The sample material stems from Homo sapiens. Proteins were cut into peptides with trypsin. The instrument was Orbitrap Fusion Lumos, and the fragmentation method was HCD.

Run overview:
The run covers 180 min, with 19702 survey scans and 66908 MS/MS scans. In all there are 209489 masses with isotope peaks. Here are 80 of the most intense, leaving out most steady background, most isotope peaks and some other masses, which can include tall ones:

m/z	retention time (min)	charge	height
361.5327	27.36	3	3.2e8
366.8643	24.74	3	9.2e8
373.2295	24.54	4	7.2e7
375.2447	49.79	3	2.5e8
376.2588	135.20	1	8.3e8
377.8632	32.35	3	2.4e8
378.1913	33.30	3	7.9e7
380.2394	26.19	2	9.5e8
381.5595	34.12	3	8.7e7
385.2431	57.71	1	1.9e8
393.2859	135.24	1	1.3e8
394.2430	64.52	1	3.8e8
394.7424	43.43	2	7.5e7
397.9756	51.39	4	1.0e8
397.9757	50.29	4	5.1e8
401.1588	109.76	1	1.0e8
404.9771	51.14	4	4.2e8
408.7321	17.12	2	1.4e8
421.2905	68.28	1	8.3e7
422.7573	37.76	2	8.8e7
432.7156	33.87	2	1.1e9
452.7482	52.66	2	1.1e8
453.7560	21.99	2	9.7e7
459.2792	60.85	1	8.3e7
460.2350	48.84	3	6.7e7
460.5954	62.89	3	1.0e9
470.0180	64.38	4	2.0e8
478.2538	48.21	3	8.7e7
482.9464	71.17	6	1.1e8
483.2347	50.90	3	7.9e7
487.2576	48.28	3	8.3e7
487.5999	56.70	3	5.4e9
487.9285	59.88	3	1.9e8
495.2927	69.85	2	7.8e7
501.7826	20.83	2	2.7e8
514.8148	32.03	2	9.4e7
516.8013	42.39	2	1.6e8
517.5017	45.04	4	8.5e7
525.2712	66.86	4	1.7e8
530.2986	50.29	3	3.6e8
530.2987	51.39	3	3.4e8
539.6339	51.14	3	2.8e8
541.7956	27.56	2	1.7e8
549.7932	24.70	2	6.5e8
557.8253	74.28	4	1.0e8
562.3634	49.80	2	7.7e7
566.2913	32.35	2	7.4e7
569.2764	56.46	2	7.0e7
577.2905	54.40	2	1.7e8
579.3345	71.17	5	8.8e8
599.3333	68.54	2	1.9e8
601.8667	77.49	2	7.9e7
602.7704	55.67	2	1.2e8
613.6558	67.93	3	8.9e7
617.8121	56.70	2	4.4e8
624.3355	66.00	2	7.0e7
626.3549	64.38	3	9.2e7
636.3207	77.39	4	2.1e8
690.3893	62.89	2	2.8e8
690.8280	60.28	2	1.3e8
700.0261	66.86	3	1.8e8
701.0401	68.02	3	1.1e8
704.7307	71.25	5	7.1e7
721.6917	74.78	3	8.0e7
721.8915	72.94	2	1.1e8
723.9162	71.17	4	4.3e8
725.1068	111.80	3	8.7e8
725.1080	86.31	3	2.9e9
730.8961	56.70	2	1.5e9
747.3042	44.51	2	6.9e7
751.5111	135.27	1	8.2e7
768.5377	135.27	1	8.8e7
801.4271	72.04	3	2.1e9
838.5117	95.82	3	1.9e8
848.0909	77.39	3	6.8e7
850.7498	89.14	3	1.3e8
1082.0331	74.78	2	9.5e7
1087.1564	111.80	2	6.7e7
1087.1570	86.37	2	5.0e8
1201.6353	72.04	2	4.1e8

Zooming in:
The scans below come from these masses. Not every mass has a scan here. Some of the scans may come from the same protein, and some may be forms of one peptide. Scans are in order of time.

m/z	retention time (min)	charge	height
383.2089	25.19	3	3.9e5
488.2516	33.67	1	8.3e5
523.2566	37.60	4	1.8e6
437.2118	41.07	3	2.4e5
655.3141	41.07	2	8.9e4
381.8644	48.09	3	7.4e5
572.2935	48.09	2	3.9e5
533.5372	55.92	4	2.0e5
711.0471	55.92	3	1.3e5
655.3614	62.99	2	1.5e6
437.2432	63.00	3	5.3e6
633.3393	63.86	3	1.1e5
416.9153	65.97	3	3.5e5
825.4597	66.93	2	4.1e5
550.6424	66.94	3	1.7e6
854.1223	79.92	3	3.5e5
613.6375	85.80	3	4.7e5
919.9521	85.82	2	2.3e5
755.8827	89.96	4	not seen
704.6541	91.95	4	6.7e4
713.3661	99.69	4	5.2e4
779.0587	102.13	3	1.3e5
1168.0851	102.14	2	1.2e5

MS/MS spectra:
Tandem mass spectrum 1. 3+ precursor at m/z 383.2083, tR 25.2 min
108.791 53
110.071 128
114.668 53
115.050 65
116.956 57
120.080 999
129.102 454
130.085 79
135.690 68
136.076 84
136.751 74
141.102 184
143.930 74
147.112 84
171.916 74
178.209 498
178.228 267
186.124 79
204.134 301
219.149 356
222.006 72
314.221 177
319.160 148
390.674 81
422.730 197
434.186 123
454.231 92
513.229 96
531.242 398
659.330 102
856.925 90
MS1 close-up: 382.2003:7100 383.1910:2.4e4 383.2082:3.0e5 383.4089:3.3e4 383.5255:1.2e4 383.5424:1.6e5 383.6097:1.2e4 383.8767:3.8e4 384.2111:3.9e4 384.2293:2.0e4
Suggested sequence: FVK[GG]KPDDGK
Conf.: fair, 80%
Alternatives: FVKK[GG]PDDGK (speculative, 20%)
The peaks do not settle the modification site.
Protein: Lactoylglutathione lyase (GLO1, Q04760)
Interpreted peaks (top candidate): 120.080 [F immonium], 129.102 [y1-H2O], 130.085 [y1-NH3], 147.112 [y1], 186.124 [y2-H2O], 204.134 [y2], 219.149 [a2], 319.160 [y3], 434.186 [y4], 513.229 [y5-H2O], 531.242 [y5], 659.330 [y6]

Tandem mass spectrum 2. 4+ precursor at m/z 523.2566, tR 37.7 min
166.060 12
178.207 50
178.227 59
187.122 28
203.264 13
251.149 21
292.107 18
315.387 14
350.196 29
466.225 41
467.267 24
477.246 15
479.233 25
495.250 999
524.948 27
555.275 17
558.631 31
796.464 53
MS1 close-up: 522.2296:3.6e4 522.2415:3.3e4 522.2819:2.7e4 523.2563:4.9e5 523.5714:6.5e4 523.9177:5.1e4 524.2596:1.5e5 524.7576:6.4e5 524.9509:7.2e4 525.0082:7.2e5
Suggested sequence: no peptide assigned

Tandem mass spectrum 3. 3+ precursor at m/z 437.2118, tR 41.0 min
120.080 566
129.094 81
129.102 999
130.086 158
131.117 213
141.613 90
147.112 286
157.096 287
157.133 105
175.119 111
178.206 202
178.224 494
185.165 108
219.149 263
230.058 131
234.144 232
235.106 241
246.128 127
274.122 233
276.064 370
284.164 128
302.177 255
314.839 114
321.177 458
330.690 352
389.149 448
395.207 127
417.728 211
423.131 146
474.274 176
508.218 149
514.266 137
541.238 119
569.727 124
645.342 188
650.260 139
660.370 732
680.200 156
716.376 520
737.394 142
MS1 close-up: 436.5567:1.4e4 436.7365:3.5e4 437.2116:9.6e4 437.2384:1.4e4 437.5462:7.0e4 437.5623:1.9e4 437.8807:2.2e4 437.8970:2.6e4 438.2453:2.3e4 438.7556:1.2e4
Suggested sequence: LC[Carbamidomethyl]DFNPK[GG]SSK
Conf.: firm, 99%
Protein: Clathrin light chain A (CLTA, P09496) (or a close relative)
Interpreted peaks: 120.080 [F immonium], 129.102 [y1-H2O], 130.086 [y1-NH3], 147.112 [y1], 234.144 [y2], 246.128 [a2], 274.122 [b2], 321.177 [y3], 330.690 [y5²⁺], 389.149 [b3], 423.131 [C[Carbamidomethyl]DF internal], 650.260 [b5], 660.370 [y5]

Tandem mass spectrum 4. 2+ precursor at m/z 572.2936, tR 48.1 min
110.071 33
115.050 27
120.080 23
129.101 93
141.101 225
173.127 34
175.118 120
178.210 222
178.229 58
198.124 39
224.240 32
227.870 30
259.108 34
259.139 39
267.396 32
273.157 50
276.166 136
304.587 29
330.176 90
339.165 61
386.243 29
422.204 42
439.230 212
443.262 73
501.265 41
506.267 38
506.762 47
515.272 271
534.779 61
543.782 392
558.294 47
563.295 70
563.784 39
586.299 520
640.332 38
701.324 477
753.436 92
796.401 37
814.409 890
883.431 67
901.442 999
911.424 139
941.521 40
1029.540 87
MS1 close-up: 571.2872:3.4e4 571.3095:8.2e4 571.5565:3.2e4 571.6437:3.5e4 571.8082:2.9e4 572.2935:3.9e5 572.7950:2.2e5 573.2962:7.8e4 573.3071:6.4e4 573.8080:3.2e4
Suggested sequence: K[GG]SLDFYTR
Conf.: firm, 99%
Protein: Lactoylglutathione lyase (GLO1, Q04760)
Interpreted peaks: 120.080 [F immonium], 175.118 [y1], 259.139 [y2-NH3], 276.166 [y2], 330.176 [b2], 422.204 [y3-NH3], 439.230 [y3], 443.262 [b3], 558.294 [b4], 563.295 [parent-H2O²⁺], 563.784 [parent-NH3²⁺], 586.299 [y4], 701.324 [y5], 796.401 [y6-H2O], 814.409 [y6], 883.431 [y7-H2O], 901.442 [y7]

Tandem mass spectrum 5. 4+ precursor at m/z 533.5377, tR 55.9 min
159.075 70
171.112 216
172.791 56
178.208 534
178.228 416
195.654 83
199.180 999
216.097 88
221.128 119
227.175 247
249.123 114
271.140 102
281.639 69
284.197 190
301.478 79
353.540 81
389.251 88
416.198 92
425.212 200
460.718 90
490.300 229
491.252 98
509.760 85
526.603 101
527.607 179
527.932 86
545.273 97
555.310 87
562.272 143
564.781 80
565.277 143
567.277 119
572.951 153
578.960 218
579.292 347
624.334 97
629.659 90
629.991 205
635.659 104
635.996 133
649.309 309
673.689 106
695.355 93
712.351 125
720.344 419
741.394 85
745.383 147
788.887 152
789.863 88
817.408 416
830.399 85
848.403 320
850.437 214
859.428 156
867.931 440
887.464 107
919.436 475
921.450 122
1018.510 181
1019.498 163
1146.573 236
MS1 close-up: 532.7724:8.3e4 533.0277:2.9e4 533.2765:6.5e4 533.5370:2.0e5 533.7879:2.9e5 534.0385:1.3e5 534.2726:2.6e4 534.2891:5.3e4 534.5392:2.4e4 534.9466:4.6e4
Suggested sequence: LLGLTGSTK[GG]QVAQASHSYR
Conf.: firm, 99%
Protein: Protein SCO2 homolog, mitochondrial (SCO2, O43819)
Interpreted peaks: 159.075 [TG internal], 171.112 [LG internal], 199.180 [a2], 227.175 [b2], 271.140 [AQA internal], 281.639 [y4²⁺], 284.197 [b3], 416.198 [y7-NH3²⁺], 425.212 [y3], 509.760 [y9²⁺], 545.273 [y14³⁺], 562.272 [y4], 564.781 [y10-H2O²⁺], 565.277 [y10-NH3²⁺], 578.960 [y15³⁺], 579.292 [y15³⁺ M+1], 635.659 [y17³⁺], 635.996 [y17³⁺ M+1], 649.309 [y5], 720.344 [y6], 745.383 [y12²⁺], 788.887 [y13²⁺], 817.408 [y14²⁺], 830.399 [y7-H2O], 848.403 [y7], 859.428 [y15-NH3²⁺], 867.931 [y15²⁺], 919.436 [y8], 1018.510 [y9], 1146.573 [y10]

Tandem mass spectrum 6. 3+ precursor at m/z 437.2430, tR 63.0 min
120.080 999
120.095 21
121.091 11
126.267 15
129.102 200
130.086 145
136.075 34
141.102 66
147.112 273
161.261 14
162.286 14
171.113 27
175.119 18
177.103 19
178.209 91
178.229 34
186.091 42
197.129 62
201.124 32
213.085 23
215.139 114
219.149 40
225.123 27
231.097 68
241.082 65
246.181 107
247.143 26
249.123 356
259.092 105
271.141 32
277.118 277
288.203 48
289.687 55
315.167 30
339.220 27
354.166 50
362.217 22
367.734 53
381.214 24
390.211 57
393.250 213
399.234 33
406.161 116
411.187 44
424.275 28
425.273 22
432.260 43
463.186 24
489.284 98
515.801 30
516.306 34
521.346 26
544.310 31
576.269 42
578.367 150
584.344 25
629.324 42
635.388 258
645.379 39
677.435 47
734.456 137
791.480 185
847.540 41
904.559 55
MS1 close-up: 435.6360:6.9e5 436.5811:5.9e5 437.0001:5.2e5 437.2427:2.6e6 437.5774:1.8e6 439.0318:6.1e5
Suggested sequence: FEELGVK[GG]FVK
Conf.: firm, 99%
Protein: Lactoylglutathione lyase (GLO1, Q04760)
Interpreted peaks: 120.080 [F immonium], 129.102 [y1-H2O], 130.086 [y1-NH3], 147.112 [y1], 171.113 [LG internal], 197.129 [y3²⁺], 219.149 [FV-CO internal], 231.097 [EE-CO internal], 241.082 [EE-H2O internal], 246.181 [y2], 247.143 [FV internal], 249.123 [a2], 259.092 [EE internal], 277.118 [b2], 362.217 [K[GG]F-CO internal], 367.734 [y5²⁺], 390.211 [K[GG]F internal], 393.250 [y3], 399.234 [GVK[GG] internal], 406.161 [b3], 489.284 [VK[GG]F internal], 576.269 [b5], 635.388 [y4], 734.456 [y5], 791.480 [y6], 904.559 [y7]

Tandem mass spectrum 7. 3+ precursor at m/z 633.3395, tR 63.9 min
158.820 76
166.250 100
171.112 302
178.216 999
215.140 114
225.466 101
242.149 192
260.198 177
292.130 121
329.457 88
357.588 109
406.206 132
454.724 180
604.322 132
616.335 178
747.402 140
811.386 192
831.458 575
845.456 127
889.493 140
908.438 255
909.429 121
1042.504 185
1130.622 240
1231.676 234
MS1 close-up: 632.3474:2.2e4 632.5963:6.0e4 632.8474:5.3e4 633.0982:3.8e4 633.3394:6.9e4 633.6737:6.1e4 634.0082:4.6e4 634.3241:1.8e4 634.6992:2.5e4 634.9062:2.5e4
Suggested sequence: LGAYYVTGK[GG]GGLTQDLK
Conf.: firm, 99%
Protein: Cytochrome c oxidase assembly factor 7 (COA7, Q96BR5)
Interpreted peaks: 171.112 [b2], 215.140 [LT internal], 242.149 [b3], 260.198 [y2], 292.130 [GAY internal], 604.322 [y5], 616.335 [y11²⁺], 747.402 [y13²⁺], 811.386 [b15-NH3²⁺], 831.458 [y8], 1130.622 [y10], 1231.676 [y11]

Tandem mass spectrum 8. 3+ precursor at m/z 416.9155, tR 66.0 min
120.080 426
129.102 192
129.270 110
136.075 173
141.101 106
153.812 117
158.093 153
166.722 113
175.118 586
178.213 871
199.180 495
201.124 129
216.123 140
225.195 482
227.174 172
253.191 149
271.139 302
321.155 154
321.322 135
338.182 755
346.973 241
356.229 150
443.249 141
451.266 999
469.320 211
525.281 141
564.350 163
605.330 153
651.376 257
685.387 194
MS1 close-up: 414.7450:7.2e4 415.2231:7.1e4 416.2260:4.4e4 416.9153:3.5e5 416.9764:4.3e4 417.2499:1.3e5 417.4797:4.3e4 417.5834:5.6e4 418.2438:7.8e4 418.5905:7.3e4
Suggested sequence: IK[GG]IESLLYR
Conf.: firm, 99%
Protein: Probable helicase with zinc finger domain (HELZ, P42694)
Interpreted peaks: 136.075 [Y immonium], 158.093 [y1-NH3], 175.118 [y1], 199.180 [LL-CO internal], 201.124 [SL internal], 227.174 [LL internal], 321.155 [y2-NH3], 338.182 [y2], 356.229 [b2], 443.249 [IESL internal], 451.266 [y3], 564.350 [y4], 651.376 [y5], 685.387 [b5]

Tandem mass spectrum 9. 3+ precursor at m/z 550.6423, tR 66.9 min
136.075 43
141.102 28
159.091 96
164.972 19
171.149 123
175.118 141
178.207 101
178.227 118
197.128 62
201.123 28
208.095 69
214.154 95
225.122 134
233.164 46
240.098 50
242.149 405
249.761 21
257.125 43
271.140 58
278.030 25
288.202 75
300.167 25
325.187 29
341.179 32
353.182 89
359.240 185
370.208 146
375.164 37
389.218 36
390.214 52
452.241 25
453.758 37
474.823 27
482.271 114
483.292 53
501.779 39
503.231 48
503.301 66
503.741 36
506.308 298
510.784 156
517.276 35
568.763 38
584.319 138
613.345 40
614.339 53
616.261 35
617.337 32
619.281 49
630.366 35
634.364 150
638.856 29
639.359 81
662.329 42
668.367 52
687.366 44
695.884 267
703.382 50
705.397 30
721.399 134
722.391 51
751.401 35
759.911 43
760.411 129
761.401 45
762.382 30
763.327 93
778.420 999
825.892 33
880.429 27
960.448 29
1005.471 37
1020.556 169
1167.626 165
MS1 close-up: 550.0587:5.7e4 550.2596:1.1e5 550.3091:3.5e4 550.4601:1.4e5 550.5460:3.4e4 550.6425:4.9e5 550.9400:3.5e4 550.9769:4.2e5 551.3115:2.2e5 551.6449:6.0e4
Suggested sequence: LQQLFK[GG]GSQFAIR
Conf.: firm, 99%
Protein: Mitochondrial import receptor subunit TOM7 homolog (TOMM7, Q9P0U1)
Interpreted peaks: 175.118 [y1], 214.154 [a2], 225.122 [b2-NH3], 242.149 [b2], 257.125 [QQ internal], 288.202 [y2], 300.167 [K[GG]G internal], 353.182 [b3-NH3], 359.240 [y3], 370.208 [b3], 389.218 [QLF internal], 390.214 [FK[GG] internal], 483.292 [b4], 501.779 [y8-H2O²⁺], 503.301 [LFK[GG] internal], 506.308 [y4], 510.784 [y8²⁺], 517.276 [QQLF internal], 584.319 [y9²⁺], 617.337 [y5-NH3], 630.366 [b5], 634.364 [y5], 695.884 [y11-H2O²⁺], 703.382 [y6-H2O], 721.399 [y6], 759.911 [y12-H2O²⁺], 760.411 [y7-H2O], 761.401 [y7-NH3], 778.420 [y7], 1020.556 [y8], 1167.626 [y9]

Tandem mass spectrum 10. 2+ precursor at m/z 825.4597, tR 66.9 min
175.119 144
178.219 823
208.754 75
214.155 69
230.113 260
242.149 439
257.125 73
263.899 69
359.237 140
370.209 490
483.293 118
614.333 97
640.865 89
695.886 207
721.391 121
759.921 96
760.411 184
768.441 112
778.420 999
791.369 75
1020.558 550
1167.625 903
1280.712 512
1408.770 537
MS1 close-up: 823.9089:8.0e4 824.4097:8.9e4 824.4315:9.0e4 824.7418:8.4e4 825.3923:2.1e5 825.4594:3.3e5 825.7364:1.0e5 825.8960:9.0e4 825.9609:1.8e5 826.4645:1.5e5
Same neutral mass as scan 9, in a different charge state and at about the same time. The peaks in common include that scan's b2, b3, b4, y1, y3, y7, y8 and y9.
Suggested sequence: LQQLFK[GG]GSQFAIR
Conf.: firm, 99%
Protein: Mitochondrial import receptor subunit TOM7 homolog (TOMM7, Q9P0U1)
Interpreted peaks: 175.119 [y1], 214.155 [a2], 242.149 [b2], 257.125 [QQ internal], 359.237 [y3], 370.209 [b3], 483.293 [b4], 640.865 [y10²⁺], 695.886 [y11-H2O²⁺], 760.411 [y7-H2O], 778.420 [y7], 1020.558 [y8], 1167.625 [y9], 1280.712 [y10], 1408.770 [y11]

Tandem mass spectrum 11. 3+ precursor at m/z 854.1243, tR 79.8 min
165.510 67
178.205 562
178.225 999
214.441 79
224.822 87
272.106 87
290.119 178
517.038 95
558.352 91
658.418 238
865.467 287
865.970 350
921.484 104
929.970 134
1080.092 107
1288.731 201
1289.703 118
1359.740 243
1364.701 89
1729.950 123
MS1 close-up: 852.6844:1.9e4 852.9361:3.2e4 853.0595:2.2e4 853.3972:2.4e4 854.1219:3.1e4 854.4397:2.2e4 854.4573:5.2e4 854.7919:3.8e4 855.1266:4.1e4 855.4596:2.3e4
Suggested sequence: MGTLVSLEPSSVASDVSK[GG]PVLTTK
Conf.: tentative, 60%
Protein: Proteasome assembly chaperone 3 (PSMG3, Q9BT73), if the peptide is right
Interpreted peaks: 272.106 [b3-H2O], 290.119 [b3], 658.418 [y6], 865.467 [y16²⁺], 865.970 [y16²⁺ M+1], 921.484 [y17-NH3²⁺], 1288.731 [y11], 1359.740 [y12], 1729.950 [y16]

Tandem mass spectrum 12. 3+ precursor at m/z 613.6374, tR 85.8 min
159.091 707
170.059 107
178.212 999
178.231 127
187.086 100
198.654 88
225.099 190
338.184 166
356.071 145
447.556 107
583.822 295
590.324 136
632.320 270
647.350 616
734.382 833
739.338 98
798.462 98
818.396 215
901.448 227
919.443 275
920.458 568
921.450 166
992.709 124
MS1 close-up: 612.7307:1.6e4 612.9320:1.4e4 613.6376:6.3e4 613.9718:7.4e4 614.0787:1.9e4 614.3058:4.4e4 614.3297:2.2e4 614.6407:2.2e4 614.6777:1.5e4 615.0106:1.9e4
Suggested sequence: SHIFFWTWSGNSLTR
Conf.: firm, 99%
Protein: Echinoderm microtubule-associated protein-like 4 (EML4, Q9HC35)
Interpreted peaks: 159.091 [W immonium], 225.099 [b2], 338.184 [b3], 590.324 [y5], 632.320 [b5], 647.350 [y6], 734.382 [y7], 818.396 [b6], 901.448 [b7-H2O], 919.443 [b7], 920.458 [y8]

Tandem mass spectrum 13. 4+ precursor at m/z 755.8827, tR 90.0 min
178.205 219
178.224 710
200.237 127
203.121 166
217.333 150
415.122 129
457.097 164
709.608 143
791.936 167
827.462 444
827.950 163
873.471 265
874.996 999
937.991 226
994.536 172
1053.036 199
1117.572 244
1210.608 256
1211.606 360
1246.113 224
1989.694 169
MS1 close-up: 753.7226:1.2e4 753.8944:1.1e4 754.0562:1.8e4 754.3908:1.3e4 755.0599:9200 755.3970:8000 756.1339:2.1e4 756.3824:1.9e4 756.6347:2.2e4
Suggested sequence: VMIDAASTEDLEYLMHAKQQLVTTAK[GG]
Conf.: speculative, 35%
Alternatives: VMIDAASTEDLEYLMHAK[GG]QQLVTTAK (speculative, 25%)
The peaks do not settle the modification site.
Protein: Probable helicase with zinc finger domain (HELZ, P42694), if the peptide is right
Interpreted peaks (top candidate): 203.121 [a2], 791.936 [y13²⁺], 873.471 [y14²⁺], 937.991 [y15²⁺], 994.536 [y16²⁺], 1210.608 [y20²⁺], 1246.113 [y21²⁺]

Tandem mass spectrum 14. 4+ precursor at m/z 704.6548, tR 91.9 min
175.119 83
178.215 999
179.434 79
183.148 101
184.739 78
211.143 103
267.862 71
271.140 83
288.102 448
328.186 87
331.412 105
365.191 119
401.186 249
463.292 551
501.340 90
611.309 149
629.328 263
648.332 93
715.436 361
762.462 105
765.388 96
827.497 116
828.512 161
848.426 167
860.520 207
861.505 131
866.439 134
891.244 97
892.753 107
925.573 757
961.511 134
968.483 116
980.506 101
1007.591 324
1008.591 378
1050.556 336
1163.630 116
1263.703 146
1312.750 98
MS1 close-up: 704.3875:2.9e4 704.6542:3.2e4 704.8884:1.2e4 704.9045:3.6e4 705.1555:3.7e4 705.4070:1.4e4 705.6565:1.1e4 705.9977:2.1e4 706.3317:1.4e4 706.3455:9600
Suggested sequence: VQHITDATLAIVK[GG]GETVPLDVLQIK
Conf.: good, 90%
Protein: Acylglycerol kinase, mitochondrial (AGK, Q53H12)
Interpreted peaks: 328.186 [LDV internal], 365.191 [b3], 463.292 [y8²⁺], 501.340 [y4], 715.436 [y6], 765.388 [b7], 828.512 [y7], 848.426 [b8-H2O], 866.439 [b8], 925.573 [y8], 961.511 [b9-H2O], 1050.556 [b10], 1163.630 [b11]

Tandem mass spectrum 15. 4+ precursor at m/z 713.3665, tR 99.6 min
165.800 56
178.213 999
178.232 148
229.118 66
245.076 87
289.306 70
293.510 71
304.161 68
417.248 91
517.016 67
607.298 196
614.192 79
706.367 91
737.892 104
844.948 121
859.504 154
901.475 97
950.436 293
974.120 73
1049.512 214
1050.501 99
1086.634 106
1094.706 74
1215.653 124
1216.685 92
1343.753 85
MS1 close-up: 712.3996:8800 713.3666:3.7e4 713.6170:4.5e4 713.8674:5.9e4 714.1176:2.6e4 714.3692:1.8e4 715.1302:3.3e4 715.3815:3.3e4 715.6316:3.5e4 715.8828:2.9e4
Suggested sequence: HVQNQVDEVIDVMQENITK[GG]VIER
Conf.: firm, 99%
Protein: Vesicle-associated membrane protein 4 (VAMP4, O75379)
Interpreted peaks: 229.118 [EV internal], 245.076 [DE internal], 304.161 [y2], 417.248 [y3], 607.298 [b5], 706.367 [b6], 737.892 [y11²⁺], 844.948 [y13²⁺], 859.504 [y6], 901.475 [y14²⁺], 950.436 [b8], 1049.512 [b9], 1086.634 [y8]

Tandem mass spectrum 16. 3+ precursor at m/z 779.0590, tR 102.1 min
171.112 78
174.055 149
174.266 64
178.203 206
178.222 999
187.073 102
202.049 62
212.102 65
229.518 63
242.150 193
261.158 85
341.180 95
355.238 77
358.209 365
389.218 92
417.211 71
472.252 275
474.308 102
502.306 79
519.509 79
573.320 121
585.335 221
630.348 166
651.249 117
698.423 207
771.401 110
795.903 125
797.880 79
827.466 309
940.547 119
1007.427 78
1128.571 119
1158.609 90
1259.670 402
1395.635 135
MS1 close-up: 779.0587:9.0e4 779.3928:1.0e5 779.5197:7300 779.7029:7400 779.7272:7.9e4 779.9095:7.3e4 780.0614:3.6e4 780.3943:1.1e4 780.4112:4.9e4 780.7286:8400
Suggested sequence: GLAFIQDPDGYW[Dioxidation]IEILNPNK
Conf.: good, 90%
Protein: Lactoylglutathione lyase (GLO1, Q04760)
Interpreted peaks: 171.112 [b2], 212.102 [NP internal], 242.150 [b3], 261.158 [y2], 341.180 [y3-NH3], 358.209 [y3], 389.218 [b4], 472.252 [y4], 474.308 [a5], 502.306 [b5], 585.335 [y5], 698.423 [y6], 795.903 [y13²⁺], 827.466 [y7], 940.547 [y8], 1158.609 [y9], 1395.635 [b12]

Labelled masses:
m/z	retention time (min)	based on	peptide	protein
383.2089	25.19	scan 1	FVK[GG]KPDDGK (site uncertain)	GLO1
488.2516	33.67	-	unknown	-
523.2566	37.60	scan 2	unknown	-
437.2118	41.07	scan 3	LC[Carbamidomethyl]DFNPK[GG]SSK	CLTA (or a close relative)
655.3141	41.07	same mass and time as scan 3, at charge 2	LC[Carbamidomethyl]DFNPK[GG]SSK	CLTA (or a close relative)
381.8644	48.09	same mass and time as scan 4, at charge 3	K[GG]SLDFYTR	GLO1
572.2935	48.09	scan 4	K[GG]SLDFYTR	GLO1
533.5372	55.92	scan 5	LLGLTGSTK[GG]QVAQASHSYR	SCO2
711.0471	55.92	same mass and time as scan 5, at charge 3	LLGLTGSTK[GG]QVAQASHSYR	SCO2
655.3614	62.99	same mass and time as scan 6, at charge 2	FEELGVK[GG]FVK	GLO1
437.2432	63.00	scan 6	FEELGVK[GG]FVK	GLO1
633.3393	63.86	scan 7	LGAYYVTGK[GG]GGLTQDLK	COA7
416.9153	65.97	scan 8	IK[GG]IESLLYR	HELZ
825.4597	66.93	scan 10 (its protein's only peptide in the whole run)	LQQLFK[GG]GSQFAIR	TOMM7 (rests on one peptide)
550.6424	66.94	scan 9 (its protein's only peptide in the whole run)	LQQLFK[GG]GSQFAIR	TOMM7 (rests on one peptide)
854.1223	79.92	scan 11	MGTLVSLEPSSVASDVSK[GG]PVLTTK (uncertain)	PSMG3, if the peptide is right
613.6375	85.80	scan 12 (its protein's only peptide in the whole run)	SHIFFWTWSGNSLTR	EML4 (rests on one peptide)
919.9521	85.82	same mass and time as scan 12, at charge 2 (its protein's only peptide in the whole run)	SHIFFWTWSGNSLTR	EML4 (rests on one peptide)
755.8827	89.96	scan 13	VMIDAASTEDLEYLMHAKQQLVTTAK[GG] (only a guess)	HELZ, if the peptide is right
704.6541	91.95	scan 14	VQHITDATLAIVK[GG]GETVPLDVLQIK	AGK
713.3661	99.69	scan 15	HVQNQVDEVIDVMQENITK[GG]VIER	VAMP4
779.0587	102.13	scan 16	GLAFIQDPDGYW[Dioxidation]IEILNPNK	GLO1
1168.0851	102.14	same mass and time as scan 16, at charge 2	GLAFIQDPDGYW[Dioxidation]IEILNPNK	GLO1

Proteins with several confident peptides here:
- Scans 1, 4, 6 and 16: 4 peptides of Lactoylglutathione lyase (GLO1, Q04760). These scans cover residues 44-51, 142-157 and 160-179 of its 184 residues.